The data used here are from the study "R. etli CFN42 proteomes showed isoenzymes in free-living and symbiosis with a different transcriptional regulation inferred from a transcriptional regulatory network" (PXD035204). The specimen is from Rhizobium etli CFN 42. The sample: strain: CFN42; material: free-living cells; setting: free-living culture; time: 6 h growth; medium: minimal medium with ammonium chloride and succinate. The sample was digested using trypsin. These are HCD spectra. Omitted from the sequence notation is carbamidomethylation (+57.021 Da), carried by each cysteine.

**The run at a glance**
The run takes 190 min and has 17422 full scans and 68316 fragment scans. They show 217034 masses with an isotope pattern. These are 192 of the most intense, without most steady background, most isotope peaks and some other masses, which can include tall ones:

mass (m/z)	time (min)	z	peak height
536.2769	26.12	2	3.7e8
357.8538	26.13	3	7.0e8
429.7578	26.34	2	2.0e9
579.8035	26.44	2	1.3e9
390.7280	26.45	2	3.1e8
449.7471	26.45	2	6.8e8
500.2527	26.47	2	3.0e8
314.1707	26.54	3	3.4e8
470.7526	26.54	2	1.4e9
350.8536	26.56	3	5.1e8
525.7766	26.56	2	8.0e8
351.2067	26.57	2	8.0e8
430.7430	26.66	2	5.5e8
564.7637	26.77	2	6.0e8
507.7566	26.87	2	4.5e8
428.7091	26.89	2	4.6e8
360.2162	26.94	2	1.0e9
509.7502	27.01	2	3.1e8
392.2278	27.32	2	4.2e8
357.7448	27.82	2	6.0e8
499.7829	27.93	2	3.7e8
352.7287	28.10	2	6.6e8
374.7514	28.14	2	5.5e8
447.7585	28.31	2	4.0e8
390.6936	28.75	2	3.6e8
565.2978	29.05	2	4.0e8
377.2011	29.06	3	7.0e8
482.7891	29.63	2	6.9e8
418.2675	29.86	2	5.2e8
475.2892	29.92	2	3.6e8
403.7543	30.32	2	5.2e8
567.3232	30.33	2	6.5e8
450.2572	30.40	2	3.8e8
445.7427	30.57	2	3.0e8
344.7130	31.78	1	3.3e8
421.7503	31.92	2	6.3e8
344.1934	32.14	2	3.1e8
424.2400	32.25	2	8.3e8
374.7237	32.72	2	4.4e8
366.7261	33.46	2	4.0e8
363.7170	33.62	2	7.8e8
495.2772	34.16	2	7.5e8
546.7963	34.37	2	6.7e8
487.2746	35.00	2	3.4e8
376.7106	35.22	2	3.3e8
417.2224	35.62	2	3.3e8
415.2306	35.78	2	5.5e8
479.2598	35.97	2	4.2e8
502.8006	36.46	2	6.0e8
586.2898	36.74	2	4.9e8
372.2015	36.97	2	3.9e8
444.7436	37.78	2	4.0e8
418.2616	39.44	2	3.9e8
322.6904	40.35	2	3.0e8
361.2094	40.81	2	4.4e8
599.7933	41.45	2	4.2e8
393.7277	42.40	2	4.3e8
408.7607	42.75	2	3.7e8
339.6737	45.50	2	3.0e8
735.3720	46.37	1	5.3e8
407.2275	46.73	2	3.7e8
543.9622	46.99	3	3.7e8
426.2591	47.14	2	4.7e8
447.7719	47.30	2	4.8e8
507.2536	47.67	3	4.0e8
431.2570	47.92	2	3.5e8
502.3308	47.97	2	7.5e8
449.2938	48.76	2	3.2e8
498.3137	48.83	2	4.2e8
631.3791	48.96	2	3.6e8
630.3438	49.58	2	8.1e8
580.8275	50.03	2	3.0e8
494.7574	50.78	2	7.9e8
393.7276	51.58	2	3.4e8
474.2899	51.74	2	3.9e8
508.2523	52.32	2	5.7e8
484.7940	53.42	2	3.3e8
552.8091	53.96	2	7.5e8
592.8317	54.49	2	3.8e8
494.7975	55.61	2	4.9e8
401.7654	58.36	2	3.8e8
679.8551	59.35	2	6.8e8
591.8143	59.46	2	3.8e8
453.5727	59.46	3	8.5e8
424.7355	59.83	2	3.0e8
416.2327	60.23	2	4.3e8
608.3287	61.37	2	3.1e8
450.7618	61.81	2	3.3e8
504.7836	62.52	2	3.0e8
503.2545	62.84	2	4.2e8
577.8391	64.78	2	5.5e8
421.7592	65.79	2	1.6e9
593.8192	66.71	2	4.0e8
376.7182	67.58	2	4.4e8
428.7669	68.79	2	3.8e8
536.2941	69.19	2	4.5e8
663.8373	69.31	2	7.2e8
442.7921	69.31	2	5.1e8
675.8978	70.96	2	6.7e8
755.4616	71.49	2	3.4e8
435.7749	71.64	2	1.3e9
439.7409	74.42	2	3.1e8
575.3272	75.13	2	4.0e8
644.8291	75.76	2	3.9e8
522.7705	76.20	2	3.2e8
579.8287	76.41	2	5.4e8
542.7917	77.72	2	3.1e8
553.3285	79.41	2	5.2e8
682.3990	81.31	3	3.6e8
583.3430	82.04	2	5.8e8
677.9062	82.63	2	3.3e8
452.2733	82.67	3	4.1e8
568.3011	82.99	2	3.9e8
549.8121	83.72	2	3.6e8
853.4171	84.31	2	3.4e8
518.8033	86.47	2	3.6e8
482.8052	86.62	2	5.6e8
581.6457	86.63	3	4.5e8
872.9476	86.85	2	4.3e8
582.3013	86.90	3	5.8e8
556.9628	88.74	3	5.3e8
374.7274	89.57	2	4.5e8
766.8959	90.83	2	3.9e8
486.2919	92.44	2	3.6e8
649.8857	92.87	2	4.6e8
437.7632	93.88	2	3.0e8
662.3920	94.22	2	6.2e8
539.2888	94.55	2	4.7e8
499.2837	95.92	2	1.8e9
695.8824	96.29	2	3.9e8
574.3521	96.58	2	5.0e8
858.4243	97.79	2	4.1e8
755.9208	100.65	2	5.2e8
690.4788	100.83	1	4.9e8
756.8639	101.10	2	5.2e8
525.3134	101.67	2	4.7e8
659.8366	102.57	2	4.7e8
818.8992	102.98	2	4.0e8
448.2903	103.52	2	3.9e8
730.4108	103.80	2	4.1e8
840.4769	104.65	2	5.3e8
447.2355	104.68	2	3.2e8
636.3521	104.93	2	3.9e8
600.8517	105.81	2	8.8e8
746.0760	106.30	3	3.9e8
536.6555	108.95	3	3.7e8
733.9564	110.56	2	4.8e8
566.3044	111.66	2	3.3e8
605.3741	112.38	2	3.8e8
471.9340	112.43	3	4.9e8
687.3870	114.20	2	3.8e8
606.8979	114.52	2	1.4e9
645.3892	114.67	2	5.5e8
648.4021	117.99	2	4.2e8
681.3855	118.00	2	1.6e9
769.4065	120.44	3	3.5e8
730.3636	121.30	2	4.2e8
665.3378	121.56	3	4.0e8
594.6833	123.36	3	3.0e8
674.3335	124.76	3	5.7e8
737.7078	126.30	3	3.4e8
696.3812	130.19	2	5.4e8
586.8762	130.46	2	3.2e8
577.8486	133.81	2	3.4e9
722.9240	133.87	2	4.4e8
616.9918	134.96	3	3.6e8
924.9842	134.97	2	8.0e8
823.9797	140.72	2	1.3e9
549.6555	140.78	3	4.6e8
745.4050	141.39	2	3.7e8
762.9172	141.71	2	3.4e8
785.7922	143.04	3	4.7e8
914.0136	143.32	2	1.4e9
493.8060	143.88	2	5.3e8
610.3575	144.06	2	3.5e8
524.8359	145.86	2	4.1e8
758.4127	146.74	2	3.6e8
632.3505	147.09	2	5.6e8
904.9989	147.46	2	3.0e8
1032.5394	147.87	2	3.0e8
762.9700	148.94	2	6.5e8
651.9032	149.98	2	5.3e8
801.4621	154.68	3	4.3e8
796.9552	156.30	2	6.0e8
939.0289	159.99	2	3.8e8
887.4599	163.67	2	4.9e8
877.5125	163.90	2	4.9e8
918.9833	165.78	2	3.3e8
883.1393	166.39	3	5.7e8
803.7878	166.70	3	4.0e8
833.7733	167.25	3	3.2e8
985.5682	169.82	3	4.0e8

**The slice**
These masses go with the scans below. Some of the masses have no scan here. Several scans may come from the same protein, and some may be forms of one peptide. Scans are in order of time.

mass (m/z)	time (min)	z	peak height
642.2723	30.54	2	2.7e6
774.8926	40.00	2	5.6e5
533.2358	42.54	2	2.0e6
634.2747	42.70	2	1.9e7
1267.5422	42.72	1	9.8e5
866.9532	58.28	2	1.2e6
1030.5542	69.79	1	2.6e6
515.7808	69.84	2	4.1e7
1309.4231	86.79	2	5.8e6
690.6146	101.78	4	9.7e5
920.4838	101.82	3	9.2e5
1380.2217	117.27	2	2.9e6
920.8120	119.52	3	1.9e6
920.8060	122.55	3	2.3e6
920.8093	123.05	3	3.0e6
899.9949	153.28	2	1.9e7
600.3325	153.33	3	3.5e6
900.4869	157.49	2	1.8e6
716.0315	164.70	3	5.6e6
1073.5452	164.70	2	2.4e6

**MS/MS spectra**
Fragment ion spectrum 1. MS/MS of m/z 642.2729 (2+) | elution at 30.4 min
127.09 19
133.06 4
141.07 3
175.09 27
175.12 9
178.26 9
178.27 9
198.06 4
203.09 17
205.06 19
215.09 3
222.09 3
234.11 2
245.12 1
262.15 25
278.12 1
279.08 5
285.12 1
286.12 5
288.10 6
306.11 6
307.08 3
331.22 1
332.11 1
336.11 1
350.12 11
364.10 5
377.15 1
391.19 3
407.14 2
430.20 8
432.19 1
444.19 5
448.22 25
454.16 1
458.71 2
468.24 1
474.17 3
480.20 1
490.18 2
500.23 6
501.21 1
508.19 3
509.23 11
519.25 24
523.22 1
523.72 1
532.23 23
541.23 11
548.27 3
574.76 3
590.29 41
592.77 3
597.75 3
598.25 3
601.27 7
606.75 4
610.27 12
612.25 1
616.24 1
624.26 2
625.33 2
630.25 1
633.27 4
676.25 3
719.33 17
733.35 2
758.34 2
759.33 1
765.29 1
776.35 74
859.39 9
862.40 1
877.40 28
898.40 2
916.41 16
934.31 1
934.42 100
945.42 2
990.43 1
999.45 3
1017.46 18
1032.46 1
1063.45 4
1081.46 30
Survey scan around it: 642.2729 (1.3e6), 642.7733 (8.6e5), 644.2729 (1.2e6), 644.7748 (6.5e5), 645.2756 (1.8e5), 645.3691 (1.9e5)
Assignments: a2 (175.09), y1 (175.12), b2 (203.09), int(M[+15.9949]G) (205.06), y2-NH3 (245.12), y2 (262.15), int(MM[+15.9949]) (279.08), b3-CH4SO (286.12), int(M[+15.9949]GT-H2O) (288.10), int(M[+15.9949]GT) (306.11), b3-H2O (332.11), int(MM[+15.9949]G) (336.11), b3 (350.12), y3 (391.19), b4 (407.14), y4-H2O (430.20), b5-CH4SO (444.19), y4 (448.22), y10-H2O++ (458.71), a5 (480.20), b5-H2O (490.18), b6-CH4SO (501.21), b5 (508.19), y11-CH4SO++ (509.23), y5 (519.25), y11-H2O++ (532.23), y11++ (541.23), y12-CH4SO++ (574.76), y6 (590.29), y12-H2O++ (597.75), y12-H2O++ M+1 (598.25), y12++ (606.75), parent-CH4SO++ (610.27), b7-CH4SO (630.25), parent-H2O++ (633.27), b7-H2O (676.25), y7 (719.33), y8-H2O (758.34), y8-NH3 (759.33), b8 (765.29), y8 (776.35), y9-H2O (859.39), y9 (877.40), y10-H2O (916.41), y10 (934.42), y11-CH4SO (1017.46), y11-H2O (1063.45), y11 (1081.46)
Peptide: AMM[+15.9949]GTGEAAGESR - 99%

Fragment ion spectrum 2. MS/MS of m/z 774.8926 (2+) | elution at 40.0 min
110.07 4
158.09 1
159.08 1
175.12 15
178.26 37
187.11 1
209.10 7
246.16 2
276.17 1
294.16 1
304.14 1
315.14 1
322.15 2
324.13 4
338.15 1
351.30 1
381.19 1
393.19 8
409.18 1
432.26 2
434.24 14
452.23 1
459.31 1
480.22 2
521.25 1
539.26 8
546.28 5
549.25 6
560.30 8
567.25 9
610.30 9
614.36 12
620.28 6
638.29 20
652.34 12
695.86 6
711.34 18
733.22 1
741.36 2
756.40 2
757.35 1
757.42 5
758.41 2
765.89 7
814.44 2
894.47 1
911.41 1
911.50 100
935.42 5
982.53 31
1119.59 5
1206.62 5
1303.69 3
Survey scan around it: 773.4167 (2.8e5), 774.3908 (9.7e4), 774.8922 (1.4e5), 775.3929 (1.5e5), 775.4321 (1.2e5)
Assignments: immonium H (110.07), y1-NH3 (158.09), b2 (159.08), y1 (175.12), int(HA) (209.10), y2 (276.17), int(PSH-H2O) (304.14), int(PSH) (322.15), int(PSHA) (393.19), int(SPSH) (409.18), a6 (539.26), b6-H2O (549.25), y10++ (560.30), b6 (567.25), a7 (610.30), y5 (614.36), b7-H2O (620.28), b7 (638.29), y12++ (652.34), y13++ (695.86), parent-H2O++ (765.89), y7 (814.44), y8-NH3 (894.47), y8 (911.50), b10 (935.42), y9 (982.53), y10 (1119.59), y11 (1206.62), y12 (1303.69)
Peptide: SASPSHAPAEPIQTR - 99%

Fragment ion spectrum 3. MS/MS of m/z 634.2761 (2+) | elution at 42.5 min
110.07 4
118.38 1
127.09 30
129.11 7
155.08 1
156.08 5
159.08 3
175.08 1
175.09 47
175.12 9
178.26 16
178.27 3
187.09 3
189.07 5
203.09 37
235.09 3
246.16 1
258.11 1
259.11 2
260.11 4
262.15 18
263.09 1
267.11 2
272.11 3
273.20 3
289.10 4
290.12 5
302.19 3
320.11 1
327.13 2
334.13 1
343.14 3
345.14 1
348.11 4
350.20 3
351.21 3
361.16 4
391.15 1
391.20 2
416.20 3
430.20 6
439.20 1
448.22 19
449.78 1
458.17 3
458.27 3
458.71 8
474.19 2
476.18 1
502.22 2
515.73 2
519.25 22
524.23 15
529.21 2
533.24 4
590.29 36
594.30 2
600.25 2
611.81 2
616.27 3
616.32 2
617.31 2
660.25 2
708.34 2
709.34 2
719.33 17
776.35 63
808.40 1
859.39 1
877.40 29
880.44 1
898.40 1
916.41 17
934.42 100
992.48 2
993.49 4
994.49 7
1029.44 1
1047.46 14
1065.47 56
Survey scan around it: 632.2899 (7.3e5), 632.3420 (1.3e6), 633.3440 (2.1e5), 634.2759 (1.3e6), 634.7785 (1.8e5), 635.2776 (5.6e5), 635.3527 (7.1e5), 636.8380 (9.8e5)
Relative to scan 1, the neutral mass is about 15.99 Da lighter. Shared peaks include that scan's y3, y4, y5, y6, y7, y8, y9 and y10. Moved by the same mass, divided by the ion's charge: that scan's b3 to 334.13, b4 to 391.15, y11 to 1065.47, y11++ to 533.24.
Assignments: int(GT) (159.08), a2 (175.09), y1 (175.12), int(MG) (189.07), b2 (203.09), int(MM-CO) (235.09), int(GEA) (258.11), y2 (262.15), int(MM) (263.09), int(MGT-H2O) (272.11), int(MGT) (290.12), int(MMG) (320.11), b3 (334.13), int(GTGE) (345.14), b4 (391.15), y3 (391.20), y9++ (439.20), y4 (448.22), y10-H2O++ (458.71), b5-H2O (474.19), y5-NH3 (502.22), y5 (519.25), y11-H2O++ (524.23), y11++ (533.24), y6 (590.29), b7-H2O (660.25), y7 (719.33), y8 (776.35), y9-H2O (859.39), y9 (877.40), y10-H2O (916.41), y10 (934.42), y11-H2O (1047.46), y11 (1065.47)
Peptide: AMMGTGEAAGESR - 99%

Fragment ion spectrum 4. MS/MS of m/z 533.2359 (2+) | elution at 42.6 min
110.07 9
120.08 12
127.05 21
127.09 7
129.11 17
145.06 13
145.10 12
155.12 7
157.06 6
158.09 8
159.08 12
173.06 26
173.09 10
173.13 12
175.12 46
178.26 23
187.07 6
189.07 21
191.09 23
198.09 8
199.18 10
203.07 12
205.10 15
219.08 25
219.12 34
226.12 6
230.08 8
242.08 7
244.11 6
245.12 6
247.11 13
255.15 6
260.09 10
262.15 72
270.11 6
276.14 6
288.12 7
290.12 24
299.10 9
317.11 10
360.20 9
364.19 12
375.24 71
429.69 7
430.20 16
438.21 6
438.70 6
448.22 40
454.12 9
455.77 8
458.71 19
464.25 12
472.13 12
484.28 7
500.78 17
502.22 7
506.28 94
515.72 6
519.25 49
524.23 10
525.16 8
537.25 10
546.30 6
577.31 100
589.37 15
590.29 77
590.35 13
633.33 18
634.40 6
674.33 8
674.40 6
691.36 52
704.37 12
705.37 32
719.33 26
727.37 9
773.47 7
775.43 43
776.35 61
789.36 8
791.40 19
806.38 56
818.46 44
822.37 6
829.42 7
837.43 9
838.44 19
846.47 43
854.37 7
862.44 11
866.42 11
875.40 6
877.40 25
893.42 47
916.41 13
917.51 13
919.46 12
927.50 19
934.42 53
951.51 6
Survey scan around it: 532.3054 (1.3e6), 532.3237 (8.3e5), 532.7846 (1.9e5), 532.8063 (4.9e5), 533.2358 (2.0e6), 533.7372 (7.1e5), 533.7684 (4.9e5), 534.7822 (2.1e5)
Compared with scan 3, the neutral mass is about 202.08 Da lighter. Recurring here: scan 3's y2, y4, y5, y6, y7, y8, y9 and y10. Moved by the same mass: that scan's b4 to 189.07 (b2 here).
Assignments: y1-NH3 (158.09), y1 (175.12), b2 (189.07), y2-NH3 (245.12), y2 (262.15), int(TGE-H2O) (270.11), int(TGE) (288.12), b3 (290.12), y4 (448.22), y10-H2O++ (458.71), y5 (519.25), parent-H2O++ (524.23), y6 (590.29), y7 (719.33), y8 (776.35), y9 (877.40), y10-H2O (916.41), y10 (934.42)
Peptide: MGTGEAAGESR - 99%

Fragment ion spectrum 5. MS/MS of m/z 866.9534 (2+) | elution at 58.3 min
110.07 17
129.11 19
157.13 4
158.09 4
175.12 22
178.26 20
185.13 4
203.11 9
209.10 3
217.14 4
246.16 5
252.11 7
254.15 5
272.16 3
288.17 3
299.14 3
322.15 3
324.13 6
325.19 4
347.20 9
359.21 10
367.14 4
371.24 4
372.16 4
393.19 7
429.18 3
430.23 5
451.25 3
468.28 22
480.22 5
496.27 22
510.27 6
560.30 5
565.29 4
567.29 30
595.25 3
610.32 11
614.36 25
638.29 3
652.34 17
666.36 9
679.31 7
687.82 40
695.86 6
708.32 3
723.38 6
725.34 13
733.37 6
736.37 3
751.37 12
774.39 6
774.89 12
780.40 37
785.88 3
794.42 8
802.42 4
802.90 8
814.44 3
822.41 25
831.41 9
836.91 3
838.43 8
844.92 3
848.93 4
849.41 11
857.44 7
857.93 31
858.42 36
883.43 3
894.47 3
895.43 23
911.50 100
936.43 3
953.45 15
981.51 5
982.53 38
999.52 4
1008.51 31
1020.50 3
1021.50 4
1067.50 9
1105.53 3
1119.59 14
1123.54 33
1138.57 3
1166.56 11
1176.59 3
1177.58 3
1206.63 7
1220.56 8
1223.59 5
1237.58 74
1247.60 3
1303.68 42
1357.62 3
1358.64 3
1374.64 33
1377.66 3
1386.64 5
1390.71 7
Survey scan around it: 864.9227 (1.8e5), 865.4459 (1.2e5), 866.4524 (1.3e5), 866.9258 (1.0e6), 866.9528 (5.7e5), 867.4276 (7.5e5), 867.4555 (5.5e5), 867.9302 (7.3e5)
Relative to scan 2, this peptide measures about 184.12 Da heavier. Recurring here: scan 2's y8, y9, y10, y10++, y11, y12, y12++ and y13++. Moved by the same mass: that scan's b6 to 751.37 (b8 here), b7 to 822.41 (b9 here).
Assignments: immonium H (110.07), a2 (157.13), y1-NH3 (158.09), y1 (175.12), b2 (185.13), b3-H2O (254.15), b3 (272.16), int(PSH) (322.15), b4-H2O (325.19), int(PSHA) (393.19), b5 (430.23), y10++ (560.30), y5 (614.36), y12++ (652.34), y13++ (695.86), a8 (723.38), b8-H2O (733.37), b8 (751.37), y15++ (774.89), a9 (794.42), y7 (814.44), b9 (822.41), y8-NH3 (894.47), y8 (911.50), y9 (982.53), y10 (1119.59), y11 (1206.63), y12 (1303.68), y13 (1390.71)
Peptide: ALSASPSHAPAEPIQTR - 99%

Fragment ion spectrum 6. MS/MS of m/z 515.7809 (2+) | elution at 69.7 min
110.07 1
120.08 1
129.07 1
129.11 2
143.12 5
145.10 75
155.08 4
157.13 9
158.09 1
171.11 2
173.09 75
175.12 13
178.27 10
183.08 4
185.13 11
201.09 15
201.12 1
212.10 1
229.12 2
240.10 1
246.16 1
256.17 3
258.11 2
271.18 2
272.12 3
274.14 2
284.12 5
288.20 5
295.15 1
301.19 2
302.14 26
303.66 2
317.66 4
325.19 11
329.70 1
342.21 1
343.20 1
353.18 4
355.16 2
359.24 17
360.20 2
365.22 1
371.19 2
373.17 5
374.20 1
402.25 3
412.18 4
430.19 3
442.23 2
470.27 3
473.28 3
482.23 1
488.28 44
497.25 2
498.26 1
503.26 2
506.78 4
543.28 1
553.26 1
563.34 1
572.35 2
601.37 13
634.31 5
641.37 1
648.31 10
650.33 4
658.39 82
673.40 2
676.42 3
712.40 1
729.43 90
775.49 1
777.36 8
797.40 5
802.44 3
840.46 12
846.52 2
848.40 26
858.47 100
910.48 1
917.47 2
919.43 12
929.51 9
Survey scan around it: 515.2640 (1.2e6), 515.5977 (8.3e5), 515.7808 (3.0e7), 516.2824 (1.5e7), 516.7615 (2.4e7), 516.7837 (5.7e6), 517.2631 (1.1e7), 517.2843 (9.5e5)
Assignments: int(AG) (129.07), int(GI-CO) (143.12), a2 (145.10), b2-H2O (155.08), int(AL-CO) (157.13), y1-NH3 (158.09), int(GI) (171.11), b2 (173.09), y1 (175.12), int(AE-H2O) (183.08), int(AL) (185.13), int(AE) (201.09), int(EAG-H2O) (240.10), int(EAG) (258.11), y2-NH3 (271.18), int(AEA) (272.12), a3 (274.14), b3-H2O (284.12), y2 (288.20), y5++ (301.19), b3 (302.14), y6++ (329.70), y3-NH3 (342.21), b4-H2O (355.16), y3 (359.24), y7++ (365.22), int(EAGI) (371.19), b4 (373.17), b5-H2O (412.18), b5 (430.19), y4-H2O (470.27), y4 (488.28), parent-H2O++ (506.78), b6 (543.28), y5 (601.37), y6-NH3 (641.37), y6 (658.39), y7-NH3 (712.40), y7 (729.43), y8-H2O (840.46), y8 (858.47), y9 (929.51)
Peptide: TAEAGIEALR - 99%

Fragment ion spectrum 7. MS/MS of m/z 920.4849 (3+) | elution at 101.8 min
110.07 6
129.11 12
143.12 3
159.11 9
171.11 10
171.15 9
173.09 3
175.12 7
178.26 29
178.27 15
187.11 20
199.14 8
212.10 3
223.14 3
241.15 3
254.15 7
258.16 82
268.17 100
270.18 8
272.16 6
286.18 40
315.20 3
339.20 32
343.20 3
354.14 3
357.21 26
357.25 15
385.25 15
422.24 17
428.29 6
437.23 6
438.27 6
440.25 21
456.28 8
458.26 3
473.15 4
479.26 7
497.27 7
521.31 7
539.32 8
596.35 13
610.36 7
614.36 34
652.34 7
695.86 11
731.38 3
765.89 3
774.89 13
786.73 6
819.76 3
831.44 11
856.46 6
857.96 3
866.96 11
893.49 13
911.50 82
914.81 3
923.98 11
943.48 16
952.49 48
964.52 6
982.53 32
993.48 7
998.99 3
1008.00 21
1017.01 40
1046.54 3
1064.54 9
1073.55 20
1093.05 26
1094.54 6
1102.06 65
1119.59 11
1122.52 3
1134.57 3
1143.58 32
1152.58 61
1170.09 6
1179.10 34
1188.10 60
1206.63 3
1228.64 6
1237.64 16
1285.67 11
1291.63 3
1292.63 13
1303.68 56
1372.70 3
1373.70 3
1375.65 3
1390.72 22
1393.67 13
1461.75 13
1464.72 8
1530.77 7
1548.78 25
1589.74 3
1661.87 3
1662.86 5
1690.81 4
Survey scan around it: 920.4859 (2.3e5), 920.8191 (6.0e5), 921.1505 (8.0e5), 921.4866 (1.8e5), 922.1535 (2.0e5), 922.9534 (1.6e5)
Against scan 5, this peptide measures about 1026.54 Da heavier. Shared peaks include that scan's y9, y10, y11, y12, y12++, y13, y13++ and y15++.
Assignments: immonium H (110.07), int(VA-CO) (143.12), a2 (159.11), int(VA) (171.11), int(VV-CO) (171.15), int(AT) (173.09), y1 (175.12), b2 (187.11), int(VV) (199.14), int(VAT-H2O) (254.15), y2-H2O (258.16), b3-H2O (268.17), int(VVA) (270.18), int(VAT) (272.16), b3 (286.18), int(PIQ) (339.20), int(IQT) (343.20), int(SVVA) (357.21), a4 (357.25), b4 (385.25), a5 (428.29), b5-H2O (438.27), int(PIQT) (440.25), b5 (456.28), b6-H2O (539.32), y12++ (652.34), y13++ (695.86), y14++ (731.38), y15-H2O++ (765.89), y15++ (774.89), y16++ (831.44), y17-H2O++ (857.96), y17++ (866.96), y8-H2O (893.49), y8 (911.50), parent-NH3+++ (914.81), y18++ (923.98), y19-H2O++ (943.48), y19++ (952.49), y9-H2O (964.52), y9 (982.53), y20-H2O++ (1008.00), y20++ (1017.01), b23-H2O++ (1064.54), b23++ (1073.55), y22-H2O++ (1093.05), y22++ (1102.06), y10 (1119.59), y23-H2O++ (1143.58), y23++ (1152.58), b25-NH3++ (1170.09), y24-H2O++ (1179.10), y24++ (1188.10), y11 (1206.63), y25-H2O++ (1228.64), y25++ (1237.64), y12-H2O (1285.67), y12 (1303.68), y13-H2O (1372.70), y13-H2O M+1 (1373.70), y13 (1390.72), y14 (1461.75), y15-H2O (1530.77), y15 (1548.78), y16 (1661.87), y16 M+1 (1662.86)
Peptide: VSVVATGLEGNALSASPSHAPAEPIQTR - 99%

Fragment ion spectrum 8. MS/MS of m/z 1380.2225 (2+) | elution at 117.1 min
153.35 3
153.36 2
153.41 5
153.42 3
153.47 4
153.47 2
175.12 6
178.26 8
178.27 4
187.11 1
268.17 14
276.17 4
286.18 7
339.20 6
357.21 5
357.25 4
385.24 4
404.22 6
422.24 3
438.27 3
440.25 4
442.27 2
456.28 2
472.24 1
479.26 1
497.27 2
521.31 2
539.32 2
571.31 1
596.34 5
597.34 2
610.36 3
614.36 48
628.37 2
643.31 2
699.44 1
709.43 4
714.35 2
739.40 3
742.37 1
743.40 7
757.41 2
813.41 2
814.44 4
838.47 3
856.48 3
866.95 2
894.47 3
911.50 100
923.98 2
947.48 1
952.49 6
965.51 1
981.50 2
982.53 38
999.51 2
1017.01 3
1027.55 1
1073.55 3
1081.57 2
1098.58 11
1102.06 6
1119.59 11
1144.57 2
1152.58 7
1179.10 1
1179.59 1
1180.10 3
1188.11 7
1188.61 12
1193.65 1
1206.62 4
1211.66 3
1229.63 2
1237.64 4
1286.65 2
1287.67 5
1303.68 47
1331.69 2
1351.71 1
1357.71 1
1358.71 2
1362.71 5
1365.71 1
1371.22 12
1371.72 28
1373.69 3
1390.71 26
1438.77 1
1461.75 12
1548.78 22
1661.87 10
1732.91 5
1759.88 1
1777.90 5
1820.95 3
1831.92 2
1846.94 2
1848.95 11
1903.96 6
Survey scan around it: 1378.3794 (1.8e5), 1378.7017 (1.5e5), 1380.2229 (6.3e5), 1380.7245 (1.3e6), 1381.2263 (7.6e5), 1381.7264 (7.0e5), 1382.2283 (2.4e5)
Same neutral mass as scan 7, at another charge, but 15 min later. Recurring here: that scan's y17++, y18++, y19++, y20++, y22++, y23++, y24++ and y25++.
Assignments: y1 (175.12), b2 (187.11), b3-H2O (268.17), y2 (276.17), b3 (286.18), int(PIQ) (339.20), int(SVVA) (357.21), a4 (357.25), b4 (385.24), y3 (404.22), b5-H2O (438.27), int(PIQT) (440.25), b5 (456.28), b6-H2O (539.32), b7-H2O (596.34), y5-NH3 (597.34), b8-H2O (709.43), y6 (743.40), y7 (814.44), b9-H2O (838.47), b9 (856.48), y17++ (866.95), y8-NH3 (894.47), y8 (911.50), y18++ (923.98), y19++ (952.49), y9-NH3 (965.51), y9 (982.53), y20++ (1017.01), b11 (1027.55), b23++ (1073.55), b12 (1098.58), y22++ (1102.06), y10 (1119.59), y23++ (1152.58), y24-H2O++ (1179.10), y24-NH3++ (1179.59), y24++ (1188.11), y11-H2O (1188.61), b13-H2O (1193.65), y11 (1206.62), b13 (1211.66), y25++ (1237.64), y12-NH3 (1286.65), y12 (1303.68), b15-H2O (1351.71), parent-H2O++ (1371.22), parent-NH3++ (1371.72), y13-NH3 (1373.69), y13 (1390.71), y14 (1461.75), y15 (1548.78), y16 (1661.87), y17 (1732.91), b19 (1777.90), a20 (1820.95), b20-NH3 (1831.92), y18 (1846.94), b20 (1848.95), y19 (1903.96)
Peptide: VSVVATGLEGNALSASPSHAPAEPIQTR - 99%

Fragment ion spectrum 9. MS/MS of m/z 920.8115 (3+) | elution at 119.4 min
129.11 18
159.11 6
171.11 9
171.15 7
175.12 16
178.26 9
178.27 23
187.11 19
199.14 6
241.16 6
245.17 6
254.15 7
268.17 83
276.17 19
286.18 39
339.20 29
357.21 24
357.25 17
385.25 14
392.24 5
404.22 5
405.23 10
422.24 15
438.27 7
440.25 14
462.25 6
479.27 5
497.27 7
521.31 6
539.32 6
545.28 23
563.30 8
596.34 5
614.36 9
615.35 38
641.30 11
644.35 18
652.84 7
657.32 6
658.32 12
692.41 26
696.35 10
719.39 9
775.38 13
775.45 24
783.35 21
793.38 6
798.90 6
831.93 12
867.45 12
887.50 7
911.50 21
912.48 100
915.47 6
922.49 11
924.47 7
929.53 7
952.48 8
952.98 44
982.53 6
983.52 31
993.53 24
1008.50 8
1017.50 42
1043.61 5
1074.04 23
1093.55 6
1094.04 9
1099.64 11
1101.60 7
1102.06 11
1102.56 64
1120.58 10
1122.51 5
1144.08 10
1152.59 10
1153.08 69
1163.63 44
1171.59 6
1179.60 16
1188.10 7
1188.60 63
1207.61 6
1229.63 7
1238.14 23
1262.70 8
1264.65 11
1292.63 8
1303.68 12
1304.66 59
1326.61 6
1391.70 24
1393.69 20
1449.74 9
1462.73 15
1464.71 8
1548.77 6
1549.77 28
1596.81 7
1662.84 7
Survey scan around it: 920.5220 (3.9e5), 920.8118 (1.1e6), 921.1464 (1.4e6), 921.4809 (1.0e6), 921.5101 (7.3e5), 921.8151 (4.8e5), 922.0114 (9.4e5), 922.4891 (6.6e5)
Relative to scan 7, this peptide measures about 0.98 Da heavier. Recurring here: scan 7's b2, b3, b4 and y1. Moved by the same mass: scan 7's y8 to 912.48, y9 to 983.52, y10 to 1120.58, y11 to 1207.61, y12 to 1304.66.
Assignments: a2 (159.11), int(VA) (171.11), int(VV-CO) (171.15), y1 (175.12), b2 (187.11), int(VV) (199.14), b3-H2O (268.17), y2 (276.17), b3 (286.18), int(SVVA) (357.21), a4 (357.25), b4 (385.25), b5-H2O (438.27), b6-H2O (539.32), b7-H2O (596.34), y5 (615.35), y12++ (652.84), y13++ (696.35), y15++ (775.38), y16++ (831.93), y17++ (867.45), y8 (912.48), y18-H2O++ (915.47), y18++ (924.47), y19++ (952.98), y9 (983.52), y20-H2O++ (1008.50), y20++ (1017.50), y21++ (1074.04), y22-H2O++ (1093.55), y22-NH3++ (1094.04), y22++ (1102.56), y10 (1120.58), y23-H2O++ (1144.08), y23++ (1153.08), y24-H2O++ (1179.60), y24++ (1188.60), y11 (1207.61), y25-NH3++ (1229.63), y25++ (1238.14), y12 (1304.66), y13 (1391.70), y14 (1462.73), y15 (1549.77), y16 (1662.84)
Peptide: VSVVATGLEGNALSASPSHAPAEPIQ[+0.9840]TR - 80%

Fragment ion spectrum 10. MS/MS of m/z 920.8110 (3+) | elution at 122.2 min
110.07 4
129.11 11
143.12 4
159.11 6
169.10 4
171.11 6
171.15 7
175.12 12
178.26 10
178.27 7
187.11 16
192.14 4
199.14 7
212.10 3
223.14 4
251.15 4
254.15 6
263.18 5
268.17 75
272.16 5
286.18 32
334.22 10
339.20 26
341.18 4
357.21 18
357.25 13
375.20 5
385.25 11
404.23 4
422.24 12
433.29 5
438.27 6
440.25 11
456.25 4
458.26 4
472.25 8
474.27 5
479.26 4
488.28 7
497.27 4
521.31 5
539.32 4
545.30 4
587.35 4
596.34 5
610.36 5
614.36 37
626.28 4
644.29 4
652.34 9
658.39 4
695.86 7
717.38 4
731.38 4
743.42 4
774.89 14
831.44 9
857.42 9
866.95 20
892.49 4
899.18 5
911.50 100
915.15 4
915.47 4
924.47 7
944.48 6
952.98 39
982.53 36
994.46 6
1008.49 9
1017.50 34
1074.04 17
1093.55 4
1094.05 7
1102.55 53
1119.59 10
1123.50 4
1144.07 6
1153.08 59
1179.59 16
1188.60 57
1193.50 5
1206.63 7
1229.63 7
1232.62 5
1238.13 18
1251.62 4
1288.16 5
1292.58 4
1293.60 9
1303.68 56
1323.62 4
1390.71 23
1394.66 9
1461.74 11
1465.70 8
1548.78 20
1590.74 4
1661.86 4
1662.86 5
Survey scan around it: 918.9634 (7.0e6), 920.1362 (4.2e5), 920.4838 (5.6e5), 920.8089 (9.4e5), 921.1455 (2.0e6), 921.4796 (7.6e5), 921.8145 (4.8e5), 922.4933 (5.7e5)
Compared with scan 7, the neutral mass is about 0.98 Da heavier. Shared peaks include scan 7's y13++, y14, y14++, y15, y15++, y16, y16++ and y17++. Shifted by that mass, divided by the ion's charge: that scan's b23++ to 1074.04, y18++ to 924.47, y19++ to 952.98, y20++ to 1017.50, y22++ to 1102.55.
Assignments: immonium H (110.07), int(VA-CO) (143.12), a2 (159.11), b2-H2O (169.10), int(VA) (171.11), int(VV-CO) (171.15), y1 (175.12), b2 (187.11), int(VV) (199.14), int(VAT-H2O) (254.15), b3-H2O (268.17), int(VAT) (272.16), b3 (286.18), int(PIQ) (339.20), int(SVVA) (357.21), a4 (357.25), b4 (385.25), y3 (404.23), b5-H2O (438.27), int(PIQT) (440.25), y8++ (456.25), b6-H2O (539.32), b7-H2O (596.34), y5 (614.36), y12++ (652.34), y13++ (695.86), y14++ (731.38), y15++ (774.89), y16++ (831.44), y17++ (866.95), y8 (911.50), y18++ (924.47), y19++ (952.98), y9 (982.53), y20-H2O++ (1008.49), y20++ (1017.50), b23++ (1074.04), y22-H2O++ (1093.55), y22-NH3++ (1094.05), y22++ (1102.55), y10 (1119.59), y23-H2O++ (1144.07), y23++ (1153.08), y24-H2O++ (1179.59), y24++ (1188.60), y11 (1206.63), y25++ (1238.13), y12 (1303.68), y13 (1390.71), y14 (1461.74), y15 (1548.78), y16 (1661.86), y16 M+1 (1662.86)
Peptide: VSVVATGLEGN[+0.9840]ALSASPSHAPAEPIQTR - 99%

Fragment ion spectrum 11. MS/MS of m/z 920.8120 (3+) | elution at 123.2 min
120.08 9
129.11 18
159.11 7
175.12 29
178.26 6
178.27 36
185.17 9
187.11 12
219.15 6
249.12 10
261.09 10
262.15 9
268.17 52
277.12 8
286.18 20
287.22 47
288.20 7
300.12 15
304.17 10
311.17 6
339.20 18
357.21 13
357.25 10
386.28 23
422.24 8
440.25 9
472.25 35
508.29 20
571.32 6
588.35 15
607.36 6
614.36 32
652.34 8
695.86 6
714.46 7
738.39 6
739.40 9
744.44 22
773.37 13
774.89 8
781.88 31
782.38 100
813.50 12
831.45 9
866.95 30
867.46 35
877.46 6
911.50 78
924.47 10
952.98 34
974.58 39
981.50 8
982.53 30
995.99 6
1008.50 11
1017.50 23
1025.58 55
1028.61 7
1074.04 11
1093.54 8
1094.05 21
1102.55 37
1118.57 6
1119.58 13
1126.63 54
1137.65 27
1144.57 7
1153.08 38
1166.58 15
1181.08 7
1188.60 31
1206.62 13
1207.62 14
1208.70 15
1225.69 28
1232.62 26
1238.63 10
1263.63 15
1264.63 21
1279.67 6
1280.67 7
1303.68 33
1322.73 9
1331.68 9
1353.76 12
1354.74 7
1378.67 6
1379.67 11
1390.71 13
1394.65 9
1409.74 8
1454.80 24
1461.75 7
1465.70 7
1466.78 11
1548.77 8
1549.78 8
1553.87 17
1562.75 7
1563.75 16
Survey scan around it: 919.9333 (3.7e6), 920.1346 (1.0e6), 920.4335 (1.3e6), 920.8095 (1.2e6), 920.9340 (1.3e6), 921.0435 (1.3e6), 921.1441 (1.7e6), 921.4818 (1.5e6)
The same precursor as scan 10. Shared peaks include that scan's y15++, y17++, y18++, y19++, y20++, y22++, y23++ and y24++.
Assignments: a2 (159.11), y1 (175.12), b2 (187.11), b3-H2O (268.17), b3 (286.18), int(PIQ) (339.20), int(SVVA) (357.21), int(PIQT) (440.25), y5 (614.36), y12++ (652.34), y13++ (695.86), y15++ (774.89), y17++ (866.95), y17++ M+1 (867.46), y8 (911.50), y18++ (924.47), y19++ (952.98), y9 (982.53), y20-H2O++ (1008.50), y20++ (1017.50), b23++ (1074.04), y22-H2O++ (1093.54), y22-NH3++ (1094.05), y22++ (1102.55), y10 (1119.58), y23-NH3++ (1144.57), y23++ (1153.08), y24++ (1188.60), y11 (1206.62), y11 M+1 (1207.62), y12 (1303.68), y13 (1390.71), y14 (1461.75), y15 (1548.77), y15 M+1 (1549.78)
Peptide: VSVVATGLEGN[+0.9840]ALSASPSHAPAEPIQTR - 98%

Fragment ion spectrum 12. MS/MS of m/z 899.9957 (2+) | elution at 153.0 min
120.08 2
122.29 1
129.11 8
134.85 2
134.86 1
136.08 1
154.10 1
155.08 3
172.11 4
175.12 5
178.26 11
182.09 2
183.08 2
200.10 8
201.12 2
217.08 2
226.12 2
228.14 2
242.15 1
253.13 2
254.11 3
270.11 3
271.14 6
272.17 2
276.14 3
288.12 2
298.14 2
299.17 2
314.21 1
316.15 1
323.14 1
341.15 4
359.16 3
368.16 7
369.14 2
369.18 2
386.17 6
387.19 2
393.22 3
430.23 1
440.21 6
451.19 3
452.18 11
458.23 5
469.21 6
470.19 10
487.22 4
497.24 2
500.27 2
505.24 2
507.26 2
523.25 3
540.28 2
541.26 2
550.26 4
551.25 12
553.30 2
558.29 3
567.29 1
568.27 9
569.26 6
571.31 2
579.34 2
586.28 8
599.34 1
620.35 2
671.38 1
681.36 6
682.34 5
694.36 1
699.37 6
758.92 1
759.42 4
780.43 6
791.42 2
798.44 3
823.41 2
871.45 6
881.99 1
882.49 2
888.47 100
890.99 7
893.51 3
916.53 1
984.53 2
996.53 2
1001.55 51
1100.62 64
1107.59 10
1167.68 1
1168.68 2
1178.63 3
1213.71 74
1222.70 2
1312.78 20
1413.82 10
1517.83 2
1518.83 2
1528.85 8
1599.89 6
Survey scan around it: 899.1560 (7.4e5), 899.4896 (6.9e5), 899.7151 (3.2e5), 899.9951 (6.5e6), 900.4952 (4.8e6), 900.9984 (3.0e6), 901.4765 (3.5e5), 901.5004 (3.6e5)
Assignments: immonium F (120.08), a2 (172.11), y1 (175.12), b2-H2O (182.09), b2-NH3 (183.08), b2 (200.10), int(TV) (201.12), int(DT) (217.08), int(NL) (228.14), b3-H2O (253.13), b3-NH3 (254.11), int(ADT-H2O) (270.11), b3 (271.14), int(ADT) (288.12), int(DTV-H2O) (298.14), int(TVI) (314.21), int(DTV) (316.15), int(AADT) (359.16), b4-H2O (368.16), b4-NH3 (369.14), b4 (386.17), int(ADTV) (387.19), b5-H2O (469.21), b5-NH3 (470.19), b5 (487.22), a6 (558.29), int(PNQNL) (567.29), b6-H2O (568.27), b6-NH3 (569.26), b6 (586.28), a7 (671.38), b7-H2O (681.36), b7-NH3 (682.34), b7 (699.37), b8-H2O (780.43), y6 (791.42), b8 (798.44), y7-NH3 (871.45), y7 (888.47), parent-H2O++ (890.99), b9-H2O (893.51), y8-NH3 (984.53), y8 (1001.55), y9 (1100.62), y10 (1213.71), y11 (1312.78), y12 (1413.82), y13 (1528.85), y14 (1599.89)
Peptide: QAADTVIVIPNQNLFR - 99%

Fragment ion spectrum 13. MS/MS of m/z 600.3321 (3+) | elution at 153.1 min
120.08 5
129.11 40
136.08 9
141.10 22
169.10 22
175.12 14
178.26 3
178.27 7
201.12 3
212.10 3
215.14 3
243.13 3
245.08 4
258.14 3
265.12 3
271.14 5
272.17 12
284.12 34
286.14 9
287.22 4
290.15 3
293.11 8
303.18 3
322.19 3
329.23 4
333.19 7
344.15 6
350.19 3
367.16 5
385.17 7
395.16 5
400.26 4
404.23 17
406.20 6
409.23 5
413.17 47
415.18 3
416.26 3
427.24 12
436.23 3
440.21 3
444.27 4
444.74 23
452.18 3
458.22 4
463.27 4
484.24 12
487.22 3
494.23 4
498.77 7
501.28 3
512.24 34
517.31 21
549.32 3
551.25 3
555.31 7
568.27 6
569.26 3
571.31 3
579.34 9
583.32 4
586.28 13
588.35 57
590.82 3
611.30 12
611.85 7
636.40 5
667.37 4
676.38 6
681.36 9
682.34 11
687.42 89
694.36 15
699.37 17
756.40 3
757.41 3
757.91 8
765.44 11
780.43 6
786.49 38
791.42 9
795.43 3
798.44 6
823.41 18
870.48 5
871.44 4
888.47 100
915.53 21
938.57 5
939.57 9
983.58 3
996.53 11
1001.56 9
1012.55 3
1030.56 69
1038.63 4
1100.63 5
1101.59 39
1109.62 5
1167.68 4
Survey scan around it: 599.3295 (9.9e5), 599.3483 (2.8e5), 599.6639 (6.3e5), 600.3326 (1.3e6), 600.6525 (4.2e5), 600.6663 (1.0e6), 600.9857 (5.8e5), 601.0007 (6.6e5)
Same neutral mass as scan 12, in a different charge state and at about the same time. The peaks in common include scan 12's b6, b7, b8, y1, y6, y7, y8 and y9.
Assignments: immonium F (120.08), y1 (175.12), b3 (271.14), y2 (322.19), y7-NH3++ (436.23), y7++ (444.74), b5 (487.22), y8++ (501.28), y4 (549.32), b6-H2O (568.27), b6 (586.28), b7-H2O (681.36), b7-NH3 (682.34), b7 (699.37), b8-H2O (780.43), y6 (791.42), b8 (798.44), y7-NH3 (871.44), y7 (888.47), y8 (1001.56), y9 (1100.63)
Peptide: QAADTVIVIPNQNLFR - 99%

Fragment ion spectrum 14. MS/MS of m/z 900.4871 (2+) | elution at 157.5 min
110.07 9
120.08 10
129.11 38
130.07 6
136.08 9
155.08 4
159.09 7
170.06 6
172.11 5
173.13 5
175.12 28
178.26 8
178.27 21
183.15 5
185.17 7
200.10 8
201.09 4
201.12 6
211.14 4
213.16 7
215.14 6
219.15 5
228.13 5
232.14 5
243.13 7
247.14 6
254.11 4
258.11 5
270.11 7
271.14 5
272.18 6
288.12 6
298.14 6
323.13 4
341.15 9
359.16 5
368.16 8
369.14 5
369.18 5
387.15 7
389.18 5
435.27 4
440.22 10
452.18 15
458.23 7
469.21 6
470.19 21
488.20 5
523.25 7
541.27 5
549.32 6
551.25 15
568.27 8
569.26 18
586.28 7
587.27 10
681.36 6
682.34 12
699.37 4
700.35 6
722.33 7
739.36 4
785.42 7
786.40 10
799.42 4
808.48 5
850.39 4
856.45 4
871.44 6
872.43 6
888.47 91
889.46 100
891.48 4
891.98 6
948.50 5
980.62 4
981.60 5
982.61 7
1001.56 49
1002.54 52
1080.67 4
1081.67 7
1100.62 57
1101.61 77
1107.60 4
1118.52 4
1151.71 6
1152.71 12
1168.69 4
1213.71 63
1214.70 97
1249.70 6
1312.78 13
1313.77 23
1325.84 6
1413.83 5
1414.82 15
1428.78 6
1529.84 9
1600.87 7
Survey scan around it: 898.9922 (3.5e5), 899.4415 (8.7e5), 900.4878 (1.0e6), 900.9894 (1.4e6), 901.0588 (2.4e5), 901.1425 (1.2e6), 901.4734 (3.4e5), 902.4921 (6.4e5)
Against scan 12, this peptide measures about 0.98 Da heavier. The peaks in common include scan 12's b2, b3, b6, b7 and y1. Shifted by that mass: that scan's y7 to 889.46, y8 to 1002.54, y9 to 1101.61, y10 to 1214.70, y11 to 1313.77.
Assignments: immonium F (120.08), a2 (172.11), int(TV-CO) (173.13), y1 (175.12), int(IP-CO) (183.15), int(VI-CO) (185.17), b2 (200.10), int(TV) (201.12), int(IP) (211.14), int(VI) (213.16), int(NL) (228.13), b3-NH3 (254.11), int(AAD) (258.11), int(ADT-H2O) (270.11), b3 (271.14), int(ADT) (288.12), int(PNQ[+0.9840]) (341.15), int(AADT) (359.16), b4-H2O (368.16), b4-NH3 (369.14), y3 (435.27), b5-H2O (469.21), b5-NH3 (470.19), y4 (549.32), b6-H2O (568.27), b6-NH3 (569.26), b6 (586.28), b7-H2O (681.36), b7-NH3 (682.34), b7 (699.37), y7-NH3 (872.43), y7 (889.46), parent-H2O++ (891.48), parent-NH3++ (891.98), y8 (1002.54), y9 (1101.61), y10 (1214.70), y11 (1313.77), y12 (1414.82), y13 (1529.84), y14 (1600.87)
Peptide: QAADTVIVIPNQ[+0.9840]NLFR - 50%; QAADTVIVIPN[+0.9840]QNLFR - 40%; QAADTVIVIPNQN[+0.9840]LFR - 5%

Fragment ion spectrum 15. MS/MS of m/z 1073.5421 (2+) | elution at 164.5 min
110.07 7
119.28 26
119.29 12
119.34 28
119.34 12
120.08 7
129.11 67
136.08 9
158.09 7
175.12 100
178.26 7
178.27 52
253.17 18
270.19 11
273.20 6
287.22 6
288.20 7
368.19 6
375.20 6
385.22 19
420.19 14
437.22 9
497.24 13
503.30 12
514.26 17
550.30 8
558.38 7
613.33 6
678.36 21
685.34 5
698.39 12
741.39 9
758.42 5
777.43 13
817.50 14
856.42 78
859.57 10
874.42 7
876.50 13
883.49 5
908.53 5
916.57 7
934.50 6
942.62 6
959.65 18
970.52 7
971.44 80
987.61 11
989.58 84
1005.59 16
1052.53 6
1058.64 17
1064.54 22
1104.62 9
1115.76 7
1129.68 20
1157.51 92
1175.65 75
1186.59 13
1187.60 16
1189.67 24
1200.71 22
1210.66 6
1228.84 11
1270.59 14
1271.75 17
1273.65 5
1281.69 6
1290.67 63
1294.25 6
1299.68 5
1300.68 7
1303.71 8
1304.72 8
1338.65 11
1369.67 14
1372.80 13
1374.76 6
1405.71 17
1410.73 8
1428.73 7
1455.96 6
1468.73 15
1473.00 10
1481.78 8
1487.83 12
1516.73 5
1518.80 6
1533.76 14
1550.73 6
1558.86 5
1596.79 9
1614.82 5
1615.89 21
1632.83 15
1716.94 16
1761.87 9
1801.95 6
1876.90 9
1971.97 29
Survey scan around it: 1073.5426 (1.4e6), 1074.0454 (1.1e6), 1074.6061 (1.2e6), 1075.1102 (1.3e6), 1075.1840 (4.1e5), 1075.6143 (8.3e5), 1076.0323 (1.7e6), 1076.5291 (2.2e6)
Assignments: immonium F (120.08), y1-NH3 (158.09), y1 (175.12), b2-NH3 (253.17), b2 (270.19), b3-NH3 (368.19), b3 (385.22), y3-NH3 (420.19), y3 (437.22), b4-NH3 (497.24), b4 (514.26), y4 (550.30), b5 (613.33), y6 (678.36), b12++ (685.34), b6 (741.39), y7 (777.43), b7 (856.42), y8 (876.50), b8 (971.44), y9 (989.58), parent-H2O++ (1064.54), y10 (1104.62), b10 (1157.51), y11 (1175.65), b11 (1270.59), y12-NH3 (1273.65), y12 (1290.67), b12 (1369.67), y13 (1405.71), b13 (1468.73), y14-NH3 (1516.73), y14 (1533.76), b15 (1596.79), y15-H2O (1614.82), y15 (1632.83), y16 (1761.87), y17 (1876.90), b18 (1971.97)
Peptide: IRDEVQDDADIVVGAIFDR - 99%

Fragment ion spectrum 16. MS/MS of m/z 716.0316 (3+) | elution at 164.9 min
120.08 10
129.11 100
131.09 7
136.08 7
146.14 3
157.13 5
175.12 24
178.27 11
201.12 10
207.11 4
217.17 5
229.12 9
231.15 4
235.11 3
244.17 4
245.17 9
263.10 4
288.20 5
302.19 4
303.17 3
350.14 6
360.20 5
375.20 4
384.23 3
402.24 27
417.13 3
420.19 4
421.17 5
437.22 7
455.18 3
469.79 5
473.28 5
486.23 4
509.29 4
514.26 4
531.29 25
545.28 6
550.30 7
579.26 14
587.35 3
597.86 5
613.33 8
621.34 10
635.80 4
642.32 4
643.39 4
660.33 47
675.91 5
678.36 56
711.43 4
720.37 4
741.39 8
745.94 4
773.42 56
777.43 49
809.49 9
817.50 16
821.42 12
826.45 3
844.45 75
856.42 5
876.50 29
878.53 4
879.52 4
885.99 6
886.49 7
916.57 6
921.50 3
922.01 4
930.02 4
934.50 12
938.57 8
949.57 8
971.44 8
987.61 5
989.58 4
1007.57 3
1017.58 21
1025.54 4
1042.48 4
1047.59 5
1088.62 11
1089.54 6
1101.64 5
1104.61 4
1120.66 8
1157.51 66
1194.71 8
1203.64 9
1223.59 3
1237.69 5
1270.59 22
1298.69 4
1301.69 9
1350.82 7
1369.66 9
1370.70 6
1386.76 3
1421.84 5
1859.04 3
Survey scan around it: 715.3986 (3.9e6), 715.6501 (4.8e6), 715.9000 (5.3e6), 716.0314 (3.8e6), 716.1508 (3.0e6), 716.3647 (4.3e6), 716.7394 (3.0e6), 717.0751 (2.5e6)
The same neutral mass as scan 15, at another charge and at about the same time. Shared peaks include scan 15's y1, y3, y4, y6, y7, y8, y9 and y10.
Assignments: immonium F (120.08), y1 (175.12), int(DDAD) (417.13), y3-NH3 (420.19), y3 (437.22), b8++ (486.23), b4 (514.26), y4 (550.30), b10++ (579.26), b5 (613.33), y5 (621.34), b11++ (635.80), y6 (678.36), b6 (741.39), y7 (777.43), b7 (856.42), y8 (876.50), b8 (971.44), y9 (989.58), b9 (1042.48), y10 (1104.61), b10 (1157.51), b11 (1270.59), b12 (1369.66)
Peptide: IRDEVQDDADIVVGAIFDR - 99%

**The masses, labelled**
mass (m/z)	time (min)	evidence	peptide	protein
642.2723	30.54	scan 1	AMM[+15.9949]GTGEAAGESR	ftsZ-1
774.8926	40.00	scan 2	SASPSHAPAEPIQTR	ftsZ-1
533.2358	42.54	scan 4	MGTGEAAGESR	ftsZ-1
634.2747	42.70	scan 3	AMMGTGEAAGESR	ftsZ-1
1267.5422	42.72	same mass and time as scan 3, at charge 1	AMMGTGEAAGESR	ftsZ-1
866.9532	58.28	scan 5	ALSASPSHAPAEPIQTR	ftsZ-1
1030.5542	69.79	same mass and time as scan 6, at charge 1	TAEAGIEALR	ftsZ-1
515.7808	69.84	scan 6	TAEAGIEALR	ftsZ-1
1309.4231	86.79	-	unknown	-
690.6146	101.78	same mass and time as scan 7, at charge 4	VSVVATGLEGNALSASPSHAPAEPIQTR	ftsZ-1
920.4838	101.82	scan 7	VSVVATGLEGNALSASPSHAPAEPIQTR	ftsZ-1
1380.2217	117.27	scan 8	VSVVATGLEGNALSASPSHAPAEPIQTR	ftsZ-1
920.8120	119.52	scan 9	VSVVATGLEGNALSASPSHAPAEPIQ[+0.9840]TR (uncertain)	ftsZ-1, if the peptide is right
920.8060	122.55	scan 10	VSVVATGLEGN[+0.9840]ALSASPSHAPAEPIQTR	ftsZ-1
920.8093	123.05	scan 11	VSVVATGLEGN[+0.9840]ALSASPSHAPAEPIQTR	ftsZ-1
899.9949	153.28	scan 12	QAADTVIVIPNQNLFR	ftsZ-1
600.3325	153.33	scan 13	QAADTVIVIPNQNLFR	ftsZ-1
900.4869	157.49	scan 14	QAADTVIVIPNQ[+0.9840]NLFR (site uncertain)	ftsZ-1
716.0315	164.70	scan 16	IRDEVQDDADIVVGAIFDR	ftsZ-1
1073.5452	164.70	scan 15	IRDEVQDDADIVVGAIFDR	ftsZ-1

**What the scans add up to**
- Scans 1, 2, 3, 4, 5, 6, 7, 8, 10, 11, 12, 13, 14, 15 and 16: 8 peptides of Cell division protein FtsZ (ftsZ-1, A0AAN1EKC9). These scans cover residues 147-172, 225-237, 284-302 and 310-337 of its 340 residues. Scan 9 may belong here too.